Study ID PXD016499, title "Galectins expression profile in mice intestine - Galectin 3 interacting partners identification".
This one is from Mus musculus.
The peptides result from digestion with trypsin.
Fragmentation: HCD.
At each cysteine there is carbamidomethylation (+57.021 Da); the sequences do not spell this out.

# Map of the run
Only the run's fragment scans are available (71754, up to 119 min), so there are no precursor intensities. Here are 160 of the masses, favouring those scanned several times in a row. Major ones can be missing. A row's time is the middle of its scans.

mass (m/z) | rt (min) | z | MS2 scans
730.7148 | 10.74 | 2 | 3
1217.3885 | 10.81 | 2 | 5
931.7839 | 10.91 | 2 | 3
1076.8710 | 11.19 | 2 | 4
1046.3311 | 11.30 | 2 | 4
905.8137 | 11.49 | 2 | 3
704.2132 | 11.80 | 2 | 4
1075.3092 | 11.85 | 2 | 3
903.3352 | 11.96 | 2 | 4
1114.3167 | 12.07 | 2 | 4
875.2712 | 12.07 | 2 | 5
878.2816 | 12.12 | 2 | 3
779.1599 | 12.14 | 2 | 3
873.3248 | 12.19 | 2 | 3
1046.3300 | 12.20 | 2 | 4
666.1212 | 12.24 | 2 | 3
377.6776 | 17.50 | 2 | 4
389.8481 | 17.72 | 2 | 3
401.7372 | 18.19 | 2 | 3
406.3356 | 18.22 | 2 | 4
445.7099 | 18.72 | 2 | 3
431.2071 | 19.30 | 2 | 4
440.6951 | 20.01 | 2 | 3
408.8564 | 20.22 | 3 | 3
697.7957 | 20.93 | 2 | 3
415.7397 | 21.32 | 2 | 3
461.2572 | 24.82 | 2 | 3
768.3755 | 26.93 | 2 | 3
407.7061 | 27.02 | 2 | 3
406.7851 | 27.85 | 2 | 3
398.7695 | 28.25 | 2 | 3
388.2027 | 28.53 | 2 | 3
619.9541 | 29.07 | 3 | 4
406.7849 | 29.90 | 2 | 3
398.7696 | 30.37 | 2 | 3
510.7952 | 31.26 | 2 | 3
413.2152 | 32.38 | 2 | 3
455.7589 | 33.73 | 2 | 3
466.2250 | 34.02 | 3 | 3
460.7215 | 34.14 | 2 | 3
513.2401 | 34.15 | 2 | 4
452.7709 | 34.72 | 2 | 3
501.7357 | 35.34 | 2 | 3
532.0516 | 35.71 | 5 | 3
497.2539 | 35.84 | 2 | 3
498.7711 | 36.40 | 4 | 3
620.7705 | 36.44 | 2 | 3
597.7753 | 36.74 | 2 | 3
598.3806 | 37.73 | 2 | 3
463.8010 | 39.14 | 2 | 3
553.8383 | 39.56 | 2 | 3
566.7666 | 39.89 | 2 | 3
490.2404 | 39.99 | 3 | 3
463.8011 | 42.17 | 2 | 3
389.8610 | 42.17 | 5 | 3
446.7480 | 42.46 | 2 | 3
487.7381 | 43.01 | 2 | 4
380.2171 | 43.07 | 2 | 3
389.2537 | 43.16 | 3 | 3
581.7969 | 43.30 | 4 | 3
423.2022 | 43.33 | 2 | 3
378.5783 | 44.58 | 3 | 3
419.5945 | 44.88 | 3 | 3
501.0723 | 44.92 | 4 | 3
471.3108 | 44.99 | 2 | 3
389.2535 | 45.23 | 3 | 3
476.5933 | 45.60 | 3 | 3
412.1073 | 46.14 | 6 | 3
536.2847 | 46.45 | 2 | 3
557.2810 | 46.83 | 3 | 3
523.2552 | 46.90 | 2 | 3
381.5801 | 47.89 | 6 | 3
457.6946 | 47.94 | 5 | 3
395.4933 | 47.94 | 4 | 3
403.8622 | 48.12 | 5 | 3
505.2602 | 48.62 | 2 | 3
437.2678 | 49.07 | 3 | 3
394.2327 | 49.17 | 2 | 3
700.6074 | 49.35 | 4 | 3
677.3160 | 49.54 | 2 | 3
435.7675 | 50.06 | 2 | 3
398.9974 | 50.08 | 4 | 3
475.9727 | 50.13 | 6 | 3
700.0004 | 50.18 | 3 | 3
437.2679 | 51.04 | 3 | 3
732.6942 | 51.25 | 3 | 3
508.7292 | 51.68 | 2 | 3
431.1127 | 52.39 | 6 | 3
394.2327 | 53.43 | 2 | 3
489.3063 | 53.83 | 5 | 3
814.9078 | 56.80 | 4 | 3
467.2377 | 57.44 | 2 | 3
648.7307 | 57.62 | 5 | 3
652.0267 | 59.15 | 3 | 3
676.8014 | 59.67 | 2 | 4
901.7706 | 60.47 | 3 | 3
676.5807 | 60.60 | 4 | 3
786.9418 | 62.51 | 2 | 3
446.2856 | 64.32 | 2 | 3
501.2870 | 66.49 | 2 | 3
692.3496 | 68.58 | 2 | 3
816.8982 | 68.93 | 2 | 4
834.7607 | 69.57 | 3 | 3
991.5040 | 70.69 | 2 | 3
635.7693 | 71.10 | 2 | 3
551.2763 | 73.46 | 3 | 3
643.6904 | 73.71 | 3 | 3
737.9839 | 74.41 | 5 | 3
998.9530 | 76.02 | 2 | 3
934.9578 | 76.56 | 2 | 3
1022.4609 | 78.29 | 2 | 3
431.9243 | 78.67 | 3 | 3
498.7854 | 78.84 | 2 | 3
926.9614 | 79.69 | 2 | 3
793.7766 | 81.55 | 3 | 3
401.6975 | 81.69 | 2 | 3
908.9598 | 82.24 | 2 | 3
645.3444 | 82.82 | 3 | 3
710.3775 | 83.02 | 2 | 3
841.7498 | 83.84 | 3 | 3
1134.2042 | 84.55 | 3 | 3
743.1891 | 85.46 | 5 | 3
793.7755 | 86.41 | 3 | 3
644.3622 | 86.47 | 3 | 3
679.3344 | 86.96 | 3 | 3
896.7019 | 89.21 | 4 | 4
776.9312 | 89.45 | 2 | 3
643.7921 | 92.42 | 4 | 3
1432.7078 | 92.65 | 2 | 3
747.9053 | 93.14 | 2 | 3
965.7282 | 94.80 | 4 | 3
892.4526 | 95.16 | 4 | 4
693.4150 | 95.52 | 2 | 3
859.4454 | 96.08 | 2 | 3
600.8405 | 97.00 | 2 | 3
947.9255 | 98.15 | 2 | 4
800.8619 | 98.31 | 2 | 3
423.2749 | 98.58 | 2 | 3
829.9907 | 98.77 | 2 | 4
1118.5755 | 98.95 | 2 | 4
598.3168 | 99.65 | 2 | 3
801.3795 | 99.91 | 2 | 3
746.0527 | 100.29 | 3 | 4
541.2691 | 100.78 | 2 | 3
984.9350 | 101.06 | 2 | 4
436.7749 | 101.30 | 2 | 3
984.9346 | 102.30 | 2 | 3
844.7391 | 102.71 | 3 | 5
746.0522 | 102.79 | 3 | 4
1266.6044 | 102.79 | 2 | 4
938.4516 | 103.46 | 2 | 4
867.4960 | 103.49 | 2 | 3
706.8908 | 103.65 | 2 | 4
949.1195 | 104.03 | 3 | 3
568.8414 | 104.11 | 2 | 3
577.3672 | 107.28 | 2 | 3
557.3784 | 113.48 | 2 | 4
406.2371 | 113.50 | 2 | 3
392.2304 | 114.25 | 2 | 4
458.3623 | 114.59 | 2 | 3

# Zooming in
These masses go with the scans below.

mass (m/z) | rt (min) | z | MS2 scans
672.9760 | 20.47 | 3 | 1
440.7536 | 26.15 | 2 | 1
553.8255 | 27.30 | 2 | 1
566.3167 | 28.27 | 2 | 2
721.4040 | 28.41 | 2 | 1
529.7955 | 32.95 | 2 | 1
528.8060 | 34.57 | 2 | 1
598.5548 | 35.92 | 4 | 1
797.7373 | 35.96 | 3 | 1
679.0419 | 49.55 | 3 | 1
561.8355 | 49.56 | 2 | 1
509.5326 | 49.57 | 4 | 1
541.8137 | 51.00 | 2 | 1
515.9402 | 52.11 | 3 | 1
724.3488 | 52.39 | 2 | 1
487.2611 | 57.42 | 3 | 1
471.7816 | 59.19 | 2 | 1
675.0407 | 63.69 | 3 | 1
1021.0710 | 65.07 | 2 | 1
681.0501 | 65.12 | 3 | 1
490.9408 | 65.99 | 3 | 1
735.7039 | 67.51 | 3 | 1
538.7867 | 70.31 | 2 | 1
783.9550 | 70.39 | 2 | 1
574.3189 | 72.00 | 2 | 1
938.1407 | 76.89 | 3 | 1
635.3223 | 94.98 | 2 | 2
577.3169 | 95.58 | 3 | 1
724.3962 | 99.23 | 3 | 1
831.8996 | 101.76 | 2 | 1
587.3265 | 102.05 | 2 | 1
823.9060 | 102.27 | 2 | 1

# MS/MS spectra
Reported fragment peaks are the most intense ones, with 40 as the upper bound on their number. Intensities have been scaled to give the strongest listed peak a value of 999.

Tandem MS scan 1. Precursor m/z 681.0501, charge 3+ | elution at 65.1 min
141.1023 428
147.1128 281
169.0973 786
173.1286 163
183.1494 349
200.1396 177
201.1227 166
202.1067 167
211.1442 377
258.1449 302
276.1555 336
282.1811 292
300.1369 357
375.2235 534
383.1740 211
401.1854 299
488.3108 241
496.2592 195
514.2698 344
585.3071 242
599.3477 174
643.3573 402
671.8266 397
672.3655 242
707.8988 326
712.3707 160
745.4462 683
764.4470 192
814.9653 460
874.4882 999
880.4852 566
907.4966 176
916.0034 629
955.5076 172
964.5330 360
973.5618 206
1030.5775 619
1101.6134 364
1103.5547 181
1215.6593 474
Candidate peptides:
1. IPAMTIAKNAGVEGSLIVEK: firm
Assignments:
874.4882 → y8
169.0973 → internal-PA
745.4462 → y7
916.0034 → y18 2+
1030.5775 → y10
880.4852 → y17 2+
375.2235 → y3
1215.6593 → y12
814.9653 → y16 2+
141.1023 → internal-PA-CO
643.3573 → y19 3+
211.1442 → b2
1101.6134 → y11
964.5330 → y19 2+
300.1369 → internal-PAM
183.1494 → a2
514.2698 → b5
276.1555 → y2
707.8988 → y14 2+
258.1449 → y2-H2O
401.1854 → internal-PAMT
282.1811 → b3
147.1128 → y1
585.3071 → internal-PAMTIA
488.3108 → y4
973.5618 → y9
496.2592 → b5-H2O
764.4470 → y15 2+
200.1396 → internal-AK
907.4966 → y18-NH3 2+
201.1227 → internal-SL
173.1286 → internal-SL-CO
712.3707 → b15-NH3 2+

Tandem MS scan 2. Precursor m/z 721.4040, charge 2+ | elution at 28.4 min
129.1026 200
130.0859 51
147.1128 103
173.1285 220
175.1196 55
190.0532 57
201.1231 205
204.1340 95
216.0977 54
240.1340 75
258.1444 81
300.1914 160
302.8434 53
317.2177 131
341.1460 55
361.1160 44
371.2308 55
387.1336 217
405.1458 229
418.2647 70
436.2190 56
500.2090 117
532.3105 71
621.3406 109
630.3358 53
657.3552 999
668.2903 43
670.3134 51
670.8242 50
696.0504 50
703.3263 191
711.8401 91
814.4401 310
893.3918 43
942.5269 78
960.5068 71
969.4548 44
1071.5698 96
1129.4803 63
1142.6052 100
Candidate peptides:
1. SIVAEKPSNQLQK: firm
Assignments:
814.4401 → y7
173.1285 → a2
201.1231 → b2
129.1026 → y1-H2O
300.1914 → b3
621.3406 → y11 2+
147.1128 → y1
1142.6052 → y10
1071.5698 → y9
258.1444 → y2-NH3
942.5269 → y8
371.2308 → b4
130.0859 → y1-NH3

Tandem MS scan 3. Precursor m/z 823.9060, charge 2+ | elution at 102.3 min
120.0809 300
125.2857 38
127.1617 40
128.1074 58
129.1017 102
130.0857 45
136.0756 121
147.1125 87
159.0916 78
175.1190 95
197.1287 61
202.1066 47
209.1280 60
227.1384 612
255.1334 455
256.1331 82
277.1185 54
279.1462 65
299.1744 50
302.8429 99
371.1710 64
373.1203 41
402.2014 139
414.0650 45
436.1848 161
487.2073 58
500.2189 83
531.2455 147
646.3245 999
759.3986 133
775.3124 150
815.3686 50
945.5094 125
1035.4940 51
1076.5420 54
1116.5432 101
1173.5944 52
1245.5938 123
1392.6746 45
Candidate peptides:
1. (+26)-DLFEDELIPLCEK: good
Assignments:
646.3245 → y5
227.1384 → a2
255.1334 → b2
120.0809 → immonium F
436.1848 → y3
775.3124 → b6
531.2455 → b4
402.2014 → b3
759.3986 → y6
1245.5938 → y10
129.1017 → y1-H2O
1116.5432 → y9
147.1125 → y1
500.2189 → internal-PLCE
371.1710 → internal-PLC
277.1185 → internal-FE
1392.6746 → y11
130.0857 → y1-NH3

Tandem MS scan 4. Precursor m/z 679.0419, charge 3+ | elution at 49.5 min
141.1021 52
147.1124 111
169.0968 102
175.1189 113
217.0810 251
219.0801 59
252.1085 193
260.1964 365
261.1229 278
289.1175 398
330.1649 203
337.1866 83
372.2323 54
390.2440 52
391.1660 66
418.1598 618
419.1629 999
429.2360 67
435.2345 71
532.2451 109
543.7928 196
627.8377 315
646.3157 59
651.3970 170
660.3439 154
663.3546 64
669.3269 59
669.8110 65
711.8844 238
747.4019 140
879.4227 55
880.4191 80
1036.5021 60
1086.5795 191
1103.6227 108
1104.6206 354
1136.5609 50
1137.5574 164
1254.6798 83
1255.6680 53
Candidate peptides:
1. SELVLAPAPAPAATHSPLHR: good
Assignments:
627.8377 → y12 2+
217.0810 → b2
711.8844 → y14 2+
330.1649 → b3
543.7928 → y10 2+
1086.5795 → y10
747.4019 → y15 2+
175.1189 → y1
1254.6798 → y12
337.1866 → internal-APAP
435.2345 → internal-HSPL
429.2360 → b4
663.3546 → y13 2+

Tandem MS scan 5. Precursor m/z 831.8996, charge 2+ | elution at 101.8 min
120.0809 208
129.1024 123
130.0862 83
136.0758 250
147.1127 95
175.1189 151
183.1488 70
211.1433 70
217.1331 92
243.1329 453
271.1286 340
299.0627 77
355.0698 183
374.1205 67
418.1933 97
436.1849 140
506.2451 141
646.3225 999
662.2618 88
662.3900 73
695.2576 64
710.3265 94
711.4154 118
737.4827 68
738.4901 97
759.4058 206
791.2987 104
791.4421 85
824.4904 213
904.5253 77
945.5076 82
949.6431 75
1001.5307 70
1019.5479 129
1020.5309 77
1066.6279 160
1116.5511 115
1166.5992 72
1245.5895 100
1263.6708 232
Relative to scan 3, the neutral mass is about 15.99 Da heavier. The peaks in common include scan 3's y1, y3, y5, y6, y9 and y10. Shifted by that mass: that scan's b2 to 271.1286, b3 to 418.1933, b6 to 791.2987.
Candidate peptides:
1. (ac)-DLFEDELIPLCEK: good
Assignments:
646.3225 → y5
243.1329 → a2
271.1286 → b2
120.0809 → immonium F
759.4058 → y6
436.1849 → y3
129.1024 → y1-H2O
1116.5511 → y9
791.2987 → b6
1245.5895 → y10
418.1933 → b3
147.1127 → y1
662.2618 → b5
130.0862 → y1-NH3
1001.5307 → y8
183.1488 → internal-IP-CO
211.1433 → internal-IP
374.1205 → internal-EDE

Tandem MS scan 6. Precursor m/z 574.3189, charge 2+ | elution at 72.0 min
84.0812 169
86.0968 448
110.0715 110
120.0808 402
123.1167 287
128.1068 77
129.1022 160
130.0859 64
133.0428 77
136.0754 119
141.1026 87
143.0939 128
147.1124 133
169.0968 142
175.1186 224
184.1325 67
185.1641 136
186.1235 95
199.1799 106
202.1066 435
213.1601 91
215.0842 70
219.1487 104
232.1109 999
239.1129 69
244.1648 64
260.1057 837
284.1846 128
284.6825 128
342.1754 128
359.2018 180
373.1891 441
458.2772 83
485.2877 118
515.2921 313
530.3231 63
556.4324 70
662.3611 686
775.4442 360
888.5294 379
Candidate peptides:
1. CVLIFGVPSR: firm
Assignments:
232.1109 → a2
260.1057 → b2
662.3611 → y6
86.0968 → immonium L/I
373.1891 → b3
120.0808 → immonium F
888.5294 → y8
775.4442 → y7
515.2921 → y5
175.1186 → y1
359.2018 → y3
185.1641 → internal-VL-CO
342.1754 → y3-NH3
213.1601 → internal-VL
133.0428 → a1

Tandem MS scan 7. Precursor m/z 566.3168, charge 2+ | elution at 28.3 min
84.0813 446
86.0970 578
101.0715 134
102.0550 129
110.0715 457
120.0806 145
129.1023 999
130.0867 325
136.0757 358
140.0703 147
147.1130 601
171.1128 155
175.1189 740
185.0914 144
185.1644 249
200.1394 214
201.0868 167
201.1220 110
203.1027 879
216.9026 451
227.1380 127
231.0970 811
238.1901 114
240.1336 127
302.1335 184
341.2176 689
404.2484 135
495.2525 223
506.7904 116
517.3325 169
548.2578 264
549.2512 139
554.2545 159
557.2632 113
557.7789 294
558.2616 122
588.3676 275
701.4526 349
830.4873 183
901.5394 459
Candidate peptides:
1. TEAEIALKEK: firm
Assignments:
129.1023 → y1-H2O
203.1027 → a2
231.0970 → b2
147.1130 → y1
86.0970 → immonium L/I
901.5394 → y8
84.0813 → immonium K-NH3
701.4526 → y6
130.0867 → y1-NH3
588.3676 → y5
302.1335 → b3
830.4873 → y7
517.3325 → y4
201.0868 → internal-EA
404.2484 → y3
102.0550 → immonium E
506.7904 → y9-H2O 2+

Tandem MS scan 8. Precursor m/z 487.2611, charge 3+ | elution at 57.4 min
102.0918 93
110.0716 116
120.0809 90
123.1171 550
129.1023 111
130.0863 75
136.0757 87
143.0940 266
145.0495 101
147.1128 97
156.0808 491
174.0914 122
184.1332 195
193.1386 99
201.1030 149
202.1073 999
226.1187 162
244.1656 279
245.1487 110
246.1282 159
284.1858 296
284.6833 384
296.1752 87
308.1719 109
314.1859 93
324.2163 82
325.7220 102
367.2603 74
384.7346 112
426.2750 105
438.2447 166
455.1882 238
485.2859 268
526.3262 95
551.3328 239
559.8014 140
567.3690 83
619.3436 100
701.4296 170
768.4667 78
Candidate peptides:
1. (ac)-WLPQNDLLGHPK: speculative
2. (ac)-WIPQNDLLGHPK: speculative
Assignments (top candidate):
244.1656 → y2
551.3328 → y5
438.2447 → y4
201.1030 → a1
559.8014 → y10 2+
110.0716 → immonium H
129.1023 → y1-H2O
147.1128 → y1
314.1859 → a2
130.0863 → y1-NH3

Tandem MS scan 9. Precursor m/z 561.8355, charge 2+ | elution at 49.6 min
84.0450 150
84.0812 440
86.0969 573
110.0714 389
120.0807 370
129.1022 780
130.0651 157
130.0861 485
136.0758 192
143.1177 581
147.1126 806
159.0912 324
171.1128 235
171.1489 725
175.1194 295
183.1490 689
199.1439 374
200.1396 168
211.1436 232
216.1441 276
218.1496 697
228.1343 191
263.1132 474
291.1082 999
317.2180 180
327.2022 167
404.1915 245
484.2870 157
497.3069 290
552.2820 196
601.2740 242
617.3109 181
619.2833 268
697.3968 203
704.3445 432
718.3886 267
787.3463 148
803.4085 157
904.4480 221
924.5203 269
Candidate peptides:
1. VVAGVATALGHK: good
Assignments:
147.1126 → y1
129.1022 → y1-H2O
171.1489 → a2
86.0969 → immonium L/I
130.0861 → y1-NH3
84.0812 → immonium K-NH3
110.0714 → immonium H
199.1439 → b2
497.3069 → b6
924.5203 → y10
697.3968 → y7
228.1343 → internal-VAG
327.2022 → b4

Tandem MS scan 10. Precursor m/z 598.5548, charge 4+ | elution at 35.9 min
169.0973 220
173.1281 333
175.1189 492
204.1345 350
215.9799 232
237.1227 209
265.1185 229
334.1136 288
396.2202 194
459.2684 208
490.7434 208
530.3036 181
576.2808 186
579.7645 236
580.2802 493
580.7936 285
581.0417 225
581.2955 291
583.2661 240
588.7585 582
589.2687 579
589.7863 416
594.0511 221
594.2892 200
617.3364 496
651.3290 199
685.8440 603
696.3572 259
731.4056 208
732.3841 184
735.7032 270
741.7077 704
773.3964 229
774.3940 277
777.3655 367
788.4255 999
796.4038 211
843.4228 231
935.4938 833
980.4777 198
Candidate peptides:
1. APPRPYHTTPNSHFGTENVLR: good
Assignments:
788.4255 → y7
935.4938 → y8
741.7077 → y19 3+
685.8440 → y12 2+
175.1189 → y1
581.2955 → y20 4+ 2nd isotope
580.7936 → y20 4+
583.2661 → internal-PNSHF
581.0417 → y20 4+ isotope
594.0511 → precursor-H2O 4+
169.0973 → b2
731.4056 → y6
651.3290 → b12-H2O 2+

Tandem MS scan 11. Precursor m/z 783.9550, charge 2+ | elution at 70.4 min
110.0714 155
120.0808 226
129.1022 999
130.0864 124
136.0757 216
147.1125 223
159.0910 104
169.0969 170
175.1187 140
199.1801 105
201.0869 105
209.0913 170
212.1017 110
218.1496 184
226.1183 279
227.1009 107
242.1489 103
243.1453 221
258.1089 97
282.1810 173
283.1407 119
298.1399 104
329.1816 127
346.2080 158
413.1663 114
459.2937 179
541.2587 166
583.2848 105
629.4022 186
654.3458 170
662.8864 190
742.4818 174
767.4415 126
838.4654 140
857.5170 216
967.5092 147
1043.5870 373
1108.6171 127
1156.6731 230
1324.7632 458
Candidate peptides:
1. KNPALWDLGIIQAK: firm
Assignments:
129.1022 → y1-H2O
1324.7632 → y12
1043.5870 → y9
226.1183 → b2-NH3
1156.6731 → y10
147.1125 → y1
243.1453 → b2
857.5170 → y8
662.8864 → y12 2+
629.4022 → y6
218.1496 → y2
459.2937 → y4
742.4818 → y7
282.1810 → internal-PAL
169.0969 → internal-PA
346.2080 → y3
1108.6171 → b10
329.1816 → y3-NH3
130.0864 → y1-NH3
283.1407 → internal-NPA
212.1017 → internal-NP
583.2848 → internal-PALWD
159.0910 → immonium W
242.1489 → internal-IQ

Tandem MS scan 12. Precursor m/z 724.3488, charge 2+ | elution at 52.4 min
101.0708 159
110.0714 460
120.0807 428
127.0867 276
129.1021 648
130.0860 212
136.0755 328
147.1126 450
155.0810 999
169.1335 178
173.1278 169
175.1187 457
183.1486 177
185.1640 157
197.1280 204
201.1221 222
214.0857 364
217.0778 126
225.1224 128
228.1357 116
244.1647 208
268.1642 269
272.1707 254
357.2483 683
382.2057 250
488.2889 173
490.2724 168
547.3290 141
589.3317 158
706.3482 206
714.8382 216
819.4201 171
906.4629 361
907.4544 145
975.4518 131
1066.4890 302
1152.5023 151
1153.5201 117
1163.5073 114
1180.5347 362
Candidate peptides:
1. (+26)-AGLNCSTETMPIK: good
Assignments:
155.0810 → b2
357.2483 → y3
129.1021 → y1-H2O
147.1126 → y1
1180.5347 → y10
906.4629 → y8
1066.4890 → y9
127.0867 → a2
268.1642 → b3
382.2057 → b4
130.0860 → y1-NH3
488.2889 → y4
819.4201 → y7
589.3317 → y5
228.1357 → internal-LN
1163.5073 → y10-NH3

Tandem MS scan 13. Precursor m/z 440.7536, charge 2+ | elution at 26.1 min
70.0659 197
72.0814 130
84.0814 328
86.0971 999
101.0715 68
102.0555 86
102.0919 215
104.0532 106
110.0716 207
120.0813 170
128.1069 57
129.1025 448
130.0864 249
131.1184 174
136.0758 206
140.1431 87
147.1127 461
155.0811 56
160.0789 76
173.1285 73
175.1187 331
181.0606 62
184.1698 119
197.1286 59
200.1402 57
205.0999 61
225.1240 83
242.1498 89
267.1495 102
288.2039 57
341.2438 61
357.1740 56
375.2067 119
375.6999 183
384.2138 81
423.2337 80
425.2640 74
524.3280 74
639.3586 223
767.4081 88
Candidate peptides:
1. IQDVHLR: firm
Assignments:
86.0971 → immonium L/I
175.1187 → y1
639.3586 → y5
110.0716 → immonium H
375.6999 → y6-NH3 2+
72.0814 → immonium V
375.2067 → y6-H2O 2+
242.1498 → b2
767.4081 → y6
225.1240 → b2-NH3
384.2138 → y6 2+
425.2640 → y3
524.3280 → y4
101.0715 → immonium Q
288.2039 → y2
357.1740 → b3

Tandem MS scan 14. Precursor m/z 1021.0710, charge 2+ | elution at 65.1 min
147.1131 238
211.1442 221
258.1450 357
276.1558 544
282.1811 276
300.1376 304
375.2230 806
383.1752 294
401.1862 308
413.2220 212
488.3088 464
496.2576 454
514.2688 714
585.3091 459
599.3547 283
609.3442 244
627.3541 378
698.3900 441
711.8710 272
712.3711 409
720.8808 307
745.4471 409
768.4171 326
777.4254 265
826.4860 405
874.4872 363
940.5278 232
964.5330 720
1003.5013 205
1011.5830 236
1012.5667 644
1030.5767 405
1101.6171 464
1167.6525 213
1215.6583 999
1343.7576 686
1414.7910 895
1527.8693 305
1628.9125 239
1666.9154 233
Same neutral mass as scan 1, in a different charge state and at about the same time. The peaks in common include scan 1's y3, y4, y7, y8, y10, y11, y12 and y19 2+.
Candidate peptides:
1. IPAMTIAKNAGVEGSLIVEK: firm
Assignments:
1215.6583 → y12
1414.7910 → y14
375.2230 → y3
964.5330 → y19 2+
514.2688 → b5
1343.7576 → y13
1012.5667 → precursor-NH3 2+
276.1558 → y2
1101.6171 → y11
488.3088 → y4
585.3091 → internal-PAMTIA
496.2576 → b5-H2O
698.3900 → b7
712.3711 → b15-NH3 2+
745.4471 → y7
1030.5767 → y10
826.4860 → b8
627.3541 → b6
874.4872 → y8
258.1450 → y2-H2O
768.4171 → b16-H2O 2+
401.1862 → internal-PAMT
720.8808 → b15 2+
1527.8693 → y15
300.1376 → internal-PAM
599.3547 → a6
282.1811 → b3
711.8710 → b15-H2O 2+
777.4254 → b16 2+
609.3442 → b6-H2O
1628.9125 → y16
147.1131 → y1
1666.9154 → b17
940.5278 → b9
211.1442 → b2
1167.6525 → b12
413.2220 → b4

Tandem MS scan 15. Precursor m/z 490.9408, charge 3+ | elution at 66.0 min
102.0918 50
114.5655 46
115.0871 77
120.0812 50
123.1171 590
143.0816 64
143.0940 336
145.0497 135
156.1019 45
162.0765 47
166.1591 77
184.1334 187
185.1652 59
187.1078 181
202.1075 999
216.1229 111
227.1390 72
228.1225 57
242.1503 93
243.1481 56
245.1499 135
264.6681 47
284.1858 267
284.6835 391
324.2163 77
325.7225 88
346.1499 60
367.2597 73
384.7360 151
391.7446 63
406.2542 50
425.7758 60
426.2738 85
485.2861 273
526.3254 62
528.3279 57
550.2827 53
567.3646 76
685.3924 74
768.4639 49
Candidate peptides: unassigned

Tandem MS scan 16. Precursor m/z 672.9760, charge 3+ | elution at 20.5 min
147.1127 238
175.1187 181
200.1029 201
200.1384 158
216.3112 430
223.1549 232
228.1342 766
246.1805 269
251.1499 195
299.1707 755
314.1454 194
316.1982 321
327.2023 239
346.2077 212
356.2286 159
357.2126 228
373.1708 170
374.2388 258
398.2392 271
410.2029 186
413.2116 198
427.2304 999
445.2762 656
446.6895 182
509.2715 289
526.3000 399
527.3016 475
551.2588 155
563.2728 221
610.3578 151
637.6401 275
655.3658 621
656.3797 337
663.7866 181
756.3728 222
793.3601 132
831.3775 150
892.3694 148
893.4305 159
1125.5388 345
Candidate peptides:
1. GQHEVHGM(ox)PSANAHNTWK: good
Assignments:
1125.5388 → y10
147.1127 → y1
756.3728 → y6
563.2728 → y10 2+
446.6895 → b8 2+
373.1708 → b7 2+
551.2588 → b5
892.3694 → b8

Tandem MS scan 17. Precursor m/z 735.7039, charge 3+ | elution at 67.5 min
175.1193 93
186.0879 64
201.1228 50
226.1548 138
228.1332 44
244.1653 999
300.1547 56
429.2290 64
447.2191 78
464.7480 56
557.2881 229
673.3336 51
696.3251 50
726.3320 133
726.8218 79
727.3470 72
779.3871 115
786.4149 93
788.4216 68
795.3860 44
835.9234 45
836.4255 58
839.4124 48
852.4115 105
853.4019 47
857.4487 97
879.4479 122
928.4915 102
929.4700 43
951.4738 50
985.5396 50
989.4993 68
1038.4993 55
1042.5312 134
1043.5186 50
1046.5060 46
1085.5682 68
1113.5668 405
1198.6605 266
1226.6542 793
Candidate peptides:
1. INGYSISSCTHEEVINLIR: good
Assignments:
879.4479 → y15 2+
779.3871 → y13 2+
175.1193 → y1
727.3470 → y12-NH3 2+
989.4993 → y17 2+
836.4255 → y14 2+ isotope
1046.5060 → y18 2+
835.9234 → y14 2+
228.1332 → b2
Further peaks fit a co-eluting peptide: GQTEGKIPELLSVGVVDSM(ox)TK [z=3] - b2 186.0879, y6 696.3251, y7 795.3860, y8 852.4115, y9 951.4738

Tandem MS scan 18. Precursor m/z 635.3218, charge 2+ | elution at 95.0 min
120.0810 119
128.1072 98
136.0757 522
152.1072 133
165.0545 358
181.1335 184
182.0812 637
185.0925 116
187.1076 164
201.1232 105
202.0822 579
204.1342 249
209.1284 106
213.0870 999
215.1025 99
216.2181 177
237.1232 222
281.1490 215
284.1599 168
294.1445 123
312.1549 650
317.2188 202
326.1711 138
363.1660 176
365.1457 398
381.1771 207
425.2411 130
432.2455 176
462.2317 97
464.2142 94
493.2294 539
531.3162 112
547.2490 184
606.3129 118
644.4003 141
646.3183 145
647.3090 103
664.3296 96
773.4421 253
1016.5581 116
Candidate peptides:
1. SNYVSLLPDVY: firm
Assignments:
312.1549 → internal-PDV
182.0812 → y1
202.0822 → b2
493.2294 → y4
136.0757 → immonium Y
365.1457 → b3
281.1490 → y2
646.3183 → b6-H2O
326.1711 → internal-LPD
425.2411 → internal-LPDV
606.3129 → y5
647.3090 → b6-NH3
664.3296 → b6
464.2142 → b4

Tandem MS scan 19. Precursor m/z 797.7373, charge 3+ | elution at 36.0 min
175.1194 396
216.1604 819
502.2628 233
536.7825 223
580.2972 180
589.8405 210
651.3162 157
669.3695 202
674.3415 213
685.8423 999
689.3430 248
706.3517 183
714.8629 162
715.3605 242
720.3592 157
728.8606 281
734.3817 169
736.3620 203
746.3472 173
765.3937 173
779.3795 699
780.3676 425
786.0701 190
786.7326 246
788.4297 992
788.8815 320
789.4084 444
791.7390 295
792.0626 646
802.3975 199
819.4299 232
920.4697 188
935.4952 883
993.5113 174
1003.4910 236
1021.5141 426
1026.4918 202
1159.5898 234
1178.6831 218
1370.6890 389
The same neutral mass as scan 10, in a different charge state and at about the same time. The peaks in common include that scan's y1, y7, y8 and y12 2+.
Candidate peptides:
1. APPRPYHTTPNSHFGTENVLR: good
Assignments:
685.8423 → y12 2+
788.4297 → y7
935.4952 → y8
792.0626 → precursor-NH3 3+
1021.5141 → b9
175.1194 → y1
1370.6890 → y12
791.7390 → precursor-H2O 3+
728.8606 → b13 2+
1159.5898 → y10
502.2628 → b9-H2O 2+
819.4299 → b7
536.7825 → y9 2+
736.3620 → y13 2+
802.3975 → b14 2+
920.4697 → b8
580.2972 → y10 2+
651.3162 → b12-H2O 2+

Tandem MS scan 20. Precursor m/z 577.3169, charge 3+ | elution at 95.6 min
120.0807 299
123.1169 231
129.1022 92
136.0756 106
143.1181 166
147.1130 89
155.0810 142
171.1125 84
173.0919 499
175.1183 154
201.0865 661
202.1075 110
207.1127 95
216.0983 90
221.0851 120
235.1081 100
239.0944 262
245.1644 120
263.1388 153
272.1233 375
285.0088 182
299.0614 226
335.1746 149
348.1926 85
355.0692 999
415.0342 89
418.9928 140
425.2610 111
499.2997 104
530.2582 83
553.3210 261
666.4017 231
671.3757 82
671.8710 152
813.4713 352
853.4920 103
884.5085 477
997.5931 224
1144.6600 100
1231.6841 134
Candidate peptides:
1. AEAVQSFLAFIQHLR: firm
Assignments:
201.0865 → b2
173.0919 → a2
884.5085 → y7
272.1233 → b3
813.4713 → y6
120.0807 → immonium F
553.3210 → y4
666.4017 → y5
997.5931 → y8
143.1181 → internal-AV-CO
175.1183 → y1
671.8710 → y11-NH3 2+
1231.6841 → y10
425.2610 → y3
499.2997 → y8 2+
235.1081 → internal-SF
1144.6600 → y9
207.1127 → internal-SF-CO
216.0983 → internal-QS
348.1926 → internal-SFL
171.1125 → internal-AV
671.3757 → y11-H2O 2+

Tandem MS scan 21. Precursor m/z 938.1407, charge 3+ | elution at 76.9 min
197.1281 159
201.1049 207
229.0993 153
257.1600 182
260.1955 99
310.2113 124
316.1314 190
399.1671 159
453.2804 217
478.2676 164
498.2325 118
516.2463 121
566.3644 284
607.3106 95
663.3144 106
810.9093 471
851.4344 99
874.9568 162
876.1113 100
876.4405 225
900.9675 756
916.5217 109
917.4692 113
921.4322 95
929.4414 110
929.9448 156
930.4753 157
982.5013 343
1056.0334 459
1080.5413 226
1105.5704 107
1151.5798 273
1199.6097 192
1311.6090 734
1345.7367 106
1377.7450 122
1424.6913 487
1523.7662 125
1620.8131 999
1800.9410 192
Candidate peptides:
1. SVPMSTVFYPSDGVATEKAVELAANTK: good
Assignments:
900.9675 → y18 2+
1311.6090 → b12
1056.0334 → y20 2+
982.5013 → y19 2+
876.4405 → y25 3+ isotope
1199.6097 → y23 2+
1800.9410 → y18
316.1314 → internal-PMS
516.2463 → internal-PMSTV
916.5217 → y9
1105.5704 → y21 2+
663.3144 → internal-PMSTVF
1345.7367 → y13
876.1113 → y25 3+
Further peaks fit a co-eluting peptide: AGKPVICATQMLESMIK [z=2] - b3 257.1600, y2 260.1955, b5 453.2804, y4 478.2676, b6 566.3644, y5 607.3106, y7 851.4344, y9 1080.5413, y10 1151.5798, y12 1424.6913, y13 1523.7662, y14 1620.8131

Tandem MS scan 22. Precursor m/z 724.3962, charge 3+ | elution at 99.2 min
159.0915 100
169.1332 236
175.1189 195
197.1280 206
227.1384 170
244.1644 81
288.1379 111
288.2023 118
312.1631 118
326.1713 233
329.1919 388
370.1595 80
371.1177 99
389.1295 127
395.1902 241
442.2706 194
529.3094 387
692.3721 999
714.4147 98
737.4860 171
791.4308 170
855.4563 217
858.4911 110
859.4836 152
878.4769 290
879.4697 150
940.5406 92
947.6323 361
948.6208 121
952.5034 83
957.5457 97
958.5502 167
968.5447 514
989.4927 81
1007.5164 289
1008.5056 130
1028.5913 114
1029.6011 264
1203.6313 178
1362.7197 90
Candidate peptides:
1. FPNLSRPRPVSQRMSRSR: tentative
Assignments:
968.5447 → b8
1007.5164 → y8
175.1189 → y1
1203.6313 → y10
1362.7197 → b12-NH3
989.4927 → y8-H2O

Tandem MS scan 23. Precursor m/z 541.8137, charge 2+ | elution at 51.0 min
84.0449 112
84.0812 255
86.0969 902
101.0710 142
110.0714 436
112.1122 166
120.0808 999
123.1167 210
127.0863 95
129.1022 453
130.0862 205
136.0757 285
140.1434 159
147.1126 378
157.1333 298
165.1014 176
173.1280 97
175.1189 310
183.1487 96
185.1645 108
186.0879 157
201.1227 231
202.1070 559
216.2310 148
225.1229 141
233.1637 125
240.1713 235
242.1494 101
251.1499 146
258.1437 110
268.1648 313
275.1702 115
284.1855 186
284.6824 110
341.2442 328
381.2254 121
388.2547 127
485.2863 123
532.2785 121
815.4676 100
Candidate peptides:
1. (+26)-IQEGAAVLQK: tentative
Assignments:
86.0969 → immonium L/I
129.1022 → y1-H2O
147.1126 → y1
268.1648 → b2
84.0812 → immonium K-NH3
240.1713 → a2
130.0862 → y1-NH3
112.1122 → a1
101.0710 → immonium Q
388.2547 → y3
275.1702 → y2
84.0449 → immonium E-H2O
258.1437 → y2-NH3
242.1494 → internal-AAV
815.4676 → y8

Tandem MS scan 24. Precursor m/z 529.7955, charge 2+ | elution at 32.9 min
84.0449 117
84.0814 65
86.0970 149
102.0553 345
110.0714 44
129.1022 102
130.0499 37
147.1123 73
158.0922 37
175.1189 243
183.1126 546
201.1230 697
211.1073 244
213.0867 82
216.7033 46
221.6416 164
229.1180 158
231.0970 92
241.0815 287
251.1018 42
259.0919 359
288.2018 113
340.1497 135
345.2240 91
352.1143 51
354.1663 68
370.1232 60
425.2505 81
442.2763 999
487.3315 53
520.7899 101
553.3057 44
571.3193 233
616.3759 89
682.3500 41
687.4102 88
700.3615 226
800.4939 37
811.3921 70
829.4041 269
Candidate peptides:
1. EELAEALRK: firm
Assignments:
259.0919 → b2
102.0553 → a1
241.0815 → b2-H2O
86.0970 → immonium L/I
84.0449 → immonium E-H2O
129.1022 → y1-H2O
520.7899 → precursor-H2O 2+
231.0970 → a2
616.3759 → y5
687.4102 → y6
147.1123 → y1
354.1663 → b3-H2O
84.0814 → immonium K-NH3
487.3315 → y4
800.4939 → y7
Further peaks fit a co-eluting peptide: EVEEEPGLR [z=2] - y1 175.1189, b2 229.1180, y2 288.2018, y3 345.2240, y4 442.2763, y5 571.3193, y6 700.3615, y7 829.4041

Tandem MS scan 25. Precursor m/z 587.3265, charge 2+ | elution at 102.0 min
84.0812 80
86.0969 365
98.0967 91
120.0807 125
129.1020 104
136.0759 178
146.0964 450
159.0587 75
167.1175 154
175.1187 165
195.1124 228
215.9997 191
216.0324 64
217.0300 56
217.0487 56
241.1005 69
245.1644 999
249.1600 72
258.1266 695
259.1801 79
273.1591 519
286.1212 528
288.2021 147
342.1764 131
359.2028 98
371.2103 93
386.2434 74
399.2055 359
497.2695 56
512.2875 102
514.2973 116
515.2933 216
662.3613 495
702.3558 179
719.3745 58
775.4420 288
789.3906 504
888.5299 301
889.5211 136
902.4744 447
Against scan 6, the neutral mass is about 26.02 Da heavier. The peaks in common include that scan's y1, y3, y5, y6, y7 and y8. Shifted by that mass: scan 6's b2 to 286.1212, b3 to 399.2055.
Candidate peptides:
1. (+26)-CVLIFGVPSR: good
Assignments:
258.1266 → a2
286.1212 → b2
662.3613 → y6
86.0969 → immonium L/I
399.2055 → b3
888.5299 → y8
775.4420 → y7
515.2933 → y5
175.1187 → y1
342.1764 → y3-NH3
120.0807 → immonium F
512.2875 → b4
359.2028 → y3
371.2103 → a3
159.0587 → a1

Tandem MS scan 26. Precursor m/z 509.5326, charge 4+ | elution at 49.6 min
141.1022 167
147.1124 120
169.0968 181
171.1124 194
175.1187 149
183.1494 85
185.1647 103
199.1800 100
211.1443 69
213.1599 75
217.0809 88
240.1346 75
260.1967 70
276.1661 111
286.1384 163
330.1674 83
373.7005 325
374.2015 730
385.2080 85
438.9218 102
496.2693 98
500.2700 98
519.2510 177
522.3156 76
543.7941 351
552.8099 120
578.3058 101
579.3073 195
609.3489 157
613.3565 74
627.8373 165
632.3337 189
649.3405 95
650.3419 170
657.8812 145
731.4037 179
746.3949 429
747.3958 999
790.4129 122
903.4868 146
Same neutral mass as scan 4, in a different charge state and at about the same time. Recurring here: scan 4's b2, b3, y1, y10 2+, y12 2+ and y15 2+.
Candidate peptides:
1. SELVLAPAPAPAATHSPLHR: firm
Assignments:
747.3958 → y15 2+
746.3949 → y6
543.7941 → y10 2+
373.7005 → y6 2+
579.3073 → y11 2+
169.0968 → internal-AP
141.1022 → internal-AP-CO
627.8373 → y12 2+
609.3489 → y5
175.1187 → y1
185.1647 → internal-LV-CO
217.0809 → b2
183.1494 → internal-PL-CO
330.1674 → b3
522.3156 → y4
213.1599 → internal-LV
240.1346 → internal-APA
613.3565 → b6
211.1443 → internal-PL

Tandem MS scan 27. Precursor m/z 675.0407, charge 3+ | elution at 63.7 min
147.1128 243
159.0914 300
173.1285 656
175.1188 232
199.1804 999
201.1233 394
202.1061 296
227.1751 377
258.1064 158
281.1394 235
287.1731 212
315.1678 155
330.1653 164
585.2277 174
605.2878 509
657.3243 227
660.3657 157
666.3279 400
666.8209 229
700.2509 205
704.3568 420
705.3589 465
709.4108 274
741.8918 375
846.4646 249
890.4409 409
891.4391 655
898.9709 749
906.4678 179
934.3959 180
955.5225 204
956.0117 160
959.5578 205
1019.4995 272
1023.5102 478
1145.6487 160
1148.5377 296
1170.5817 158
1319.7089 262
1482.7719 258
Candidate peptides:
1. ILGSGIYSSSVLHGMVFKK: firm
Assignments:
199.1804 → a2
898.9709 → y17 2+
227.1751 → b2
741.8918 → y13 2+
709.4108 → y6
1319.7089 → y12
1482.7719 → y13
846.4646 → y7
147.1128 → y1
959.5578 → y8
955.5225 → y18 2+
1145.6487 → y10
660.3657 → y12 2+
315.1678 → internal-LGSG
Further peaks fit a co-eluting peptide: SLEQWVTEEAR [z=2] - y1 175.1188, b2 201.1233, b3 330.1653, y5 605.2878, y6 704.3568, y7 890.4409

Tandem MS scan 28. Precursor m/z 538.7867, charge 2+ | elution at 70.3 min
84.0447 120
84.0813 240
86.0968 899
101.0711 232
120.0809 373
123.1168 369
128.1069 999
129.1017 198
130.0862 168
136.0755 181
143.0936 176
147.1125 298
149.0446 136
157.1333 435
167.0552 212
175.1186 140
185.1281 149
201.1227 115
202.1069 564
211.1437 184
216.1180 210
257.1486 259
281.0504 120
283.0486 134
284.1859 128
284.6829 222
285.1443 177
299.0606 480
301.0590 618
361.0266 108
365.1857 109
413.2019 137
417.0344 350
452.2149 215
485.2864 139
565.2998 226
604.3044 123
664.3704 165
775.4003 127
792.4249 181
Candidate peptides:
1. (ac)-LEQVLSSMK: good
Assignments:
128.1069 → a1
86.0968 → immonium L/I
147.1125 → y1
257.1486 → a2
84.0813 → immonium K-NH3
101.0711 → immonium Q
565.2998 → y5
452.2149 → y4
129.1017 → y1-H2O
792.4249 → y7
285.1443 → b2
130.0862 → y1-NH3
664.3704 → y6
413.2019 → b3
775.4003 → y7-NH3
84.0447 → immonium E-H2O
365.1857 → y3

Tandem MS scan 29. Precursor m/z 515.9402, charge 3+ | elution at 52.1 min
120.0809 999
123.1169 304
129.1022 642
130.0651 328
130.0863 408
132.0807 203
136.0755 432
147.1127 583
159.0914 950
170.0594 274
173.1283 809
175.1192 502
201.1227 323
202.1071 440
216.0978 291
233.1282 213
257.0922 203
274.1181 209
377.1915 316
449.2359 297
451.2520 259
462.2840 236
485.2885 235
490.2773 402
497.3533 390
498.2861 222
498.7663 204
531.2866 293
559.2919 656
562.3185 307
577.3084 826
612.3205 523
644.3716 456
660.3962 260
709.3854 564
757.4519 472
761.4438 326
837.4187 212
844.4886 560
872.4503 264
Candidate peptides:
1. RGYISPYFINTSK: firm
Assignments:
120.0809 → immonium F
577.3084 → b5
559.2919 → b5-H2O
129.1022 → y1-H2O
147.1127 → y1
709.3854 → y6
136.0755 → immonium Y
130.0863 → y1-NH3
490.2773 → b4
377.1915 → b3
562.3185 → y5
449.2359 → y4
872.4503 → y7
462.2840 → a4
837.4187 → b7

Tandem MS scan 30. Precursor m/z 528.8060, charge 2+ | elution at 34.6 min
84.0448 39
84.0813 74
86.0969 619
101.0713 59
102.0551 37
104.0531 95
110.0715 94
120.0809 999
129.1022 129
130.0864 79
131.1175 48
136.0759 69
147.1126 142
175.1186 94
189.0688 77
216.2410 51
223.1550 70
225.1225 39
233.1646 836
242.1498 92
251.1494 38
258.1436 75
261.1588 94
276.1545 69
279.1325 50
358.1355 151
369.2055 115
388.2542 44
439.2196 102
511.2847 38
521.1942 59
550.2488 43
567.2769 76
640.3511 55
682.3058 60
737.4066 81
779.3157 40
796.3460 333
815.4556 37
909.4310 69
Candidate peptides:
1. IQEGAAVLQK: good
Assignments:
86.0969 → immonium L/I
147.1126 → y1
129.1022 → y1-H2O
242.1498 → b2
130.0864 → y1-NH3
258.1436 → y2-NH3
84.0813 → immonium K-NH3
101.0713 → immonium Q
388.2542 → y3
84.0448 → immonium E-H2O
225.1225 → b2-NH3
102.0551 → immonium E
815.4556 → y8
Further peaks fit a co-eluting peptide: FINDQYEK [z=2] - b2 261.1588, y2 276.1545, y3 439.2196, y4 567.2769, y5 682.3058, y6 796.3460, y7 909.4310

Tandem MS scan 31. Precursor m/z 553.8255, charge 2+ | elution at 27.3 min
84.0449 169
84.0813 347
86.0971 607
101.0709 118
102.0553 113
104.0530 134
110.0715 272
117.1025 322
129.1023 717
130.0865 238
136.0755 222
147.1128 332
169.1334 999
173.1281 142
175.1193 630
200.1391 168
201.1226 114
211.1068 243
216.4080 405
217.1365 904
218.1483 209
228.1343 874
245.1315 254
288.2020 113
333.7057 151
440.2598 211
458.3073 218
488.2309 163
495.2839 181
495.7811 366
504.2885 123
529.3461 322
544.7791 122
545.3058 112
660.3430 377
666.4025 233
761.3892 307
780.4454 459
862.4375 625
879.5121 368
Candidate peptides:
1. VQVNHAAVLR: firm
Assignments:
228.1343 → b2
175.1193 → y1
86.0971 → immonium L/I
780.4454 → y7
879.5121 → y8
495.7811 → y9-NH3 2+
529.3461 → y5
110.0715 → immonium H
211.1068 → b2-NH3
666.4025 → y6
458.3073 → y4
440.2598 → y8 2+
84.0449 → immonium Q-NH3
200.1391 → a2
333.7057 → y6 2+
504.2885 → y9 2+
101.0709 → immonium Q
288.2020 → y2
545.3058 → precursor-NH3 2+

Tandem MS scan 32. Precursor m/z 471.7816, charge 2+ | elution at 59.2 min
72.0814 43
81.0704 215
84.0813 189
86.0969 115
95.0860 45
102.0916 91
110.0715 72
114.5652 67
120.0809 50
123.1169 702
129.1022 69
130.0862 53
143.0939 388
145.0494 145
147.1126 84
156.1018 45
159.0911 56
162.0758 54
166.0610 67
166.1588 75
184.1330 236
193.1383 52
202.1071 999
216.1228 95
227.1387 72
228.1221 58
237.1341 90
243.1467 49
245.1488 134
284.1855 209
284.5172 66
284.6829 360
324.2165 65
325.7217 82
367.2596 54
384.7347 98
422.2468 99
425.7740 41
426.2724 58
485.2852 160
Candidate peptides:
1. VHFLWIK: good
Assignments:
84.0813 → immonium K-NH3
86.0969 → immonium L/I
422.2468 → y6 2+
237.1341 → b2
147.1126 → y1
110.0715 → immonium H
129.1022 → y1-H2O
159.0911 → immonium W
130.0862 → y1-NH3
120.0809 → immonium F
72.0814 → immonium V

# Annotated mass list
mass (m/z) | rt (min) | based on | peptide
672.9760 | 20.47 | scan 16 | GQHEVHGM(ox)PSANAHNTWK
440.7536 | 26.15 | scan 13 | IQDVHLR
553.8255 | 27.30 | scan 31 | VQVNHAAVLR
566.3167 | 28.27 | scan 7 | TEAEIALKEK
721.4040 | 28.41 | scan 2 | SIVAEKPSNQLQK
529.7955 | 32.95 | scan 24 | EELAEALRK
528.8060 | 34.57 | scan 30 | IQEGAAVLQK
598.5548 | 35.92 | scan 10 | APPRPYHTTPNSHFGTENVLR
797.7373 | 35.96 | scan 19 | APPRPYHTTPNSHFGTENVLR
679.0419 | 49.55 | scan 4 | SELVLAPAPAPAATHSPLHR
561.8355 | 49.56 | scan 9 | VVAGVATALGHK
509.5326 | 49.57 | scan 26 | SELVLAPAPAPAATHSPLHR
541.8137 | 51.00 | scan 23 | (+26)-IQEGAAVLQK (only a guess)
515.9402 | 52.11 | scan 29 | RGYISPYFINTSK
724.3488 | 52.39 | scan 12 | (+26)-AGLNCSTETMPIK
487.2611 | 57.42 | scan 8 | (ac)-WLPQNDLLGHPK (only a guess)
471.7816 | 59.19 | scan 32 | VHFLWIK
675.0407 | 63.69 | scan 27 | ILGSGIYSSSVLHGMVFKK
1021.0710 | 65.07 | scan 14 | IPAMTIAKNAGVEGSLIVEK
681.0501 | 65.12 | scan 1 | IPAMTIAKNAGVEGSLIVEK
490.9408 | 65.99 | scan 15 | unknown
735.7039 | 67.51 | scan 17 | INGYSISSCTHEEVINLIR
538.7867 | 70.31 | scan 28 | (ac)-LEQVLSSMK
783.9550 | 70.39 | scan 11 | KNPALWDLGIIQAK
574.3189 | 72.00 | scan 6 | CVLIFGVPSR
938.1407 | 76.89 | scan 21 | SVPMSTVFYPSDGVATEKAVELAANTK
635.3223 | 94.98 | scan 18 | SNYVSLLPDVY
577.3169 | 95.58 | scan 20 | AEAVQSFLAFIQHLR
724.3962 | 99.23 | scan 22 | FPNLSRPRPVSQRMSRSR (uncertain)
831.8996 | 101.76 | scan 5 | (ac)-DLFEDELIPLCEK
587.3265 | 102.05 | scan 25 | (+26)-CVLIFGVPSR
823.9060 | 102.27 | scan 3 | (+26)-DLFEDELIPLCEK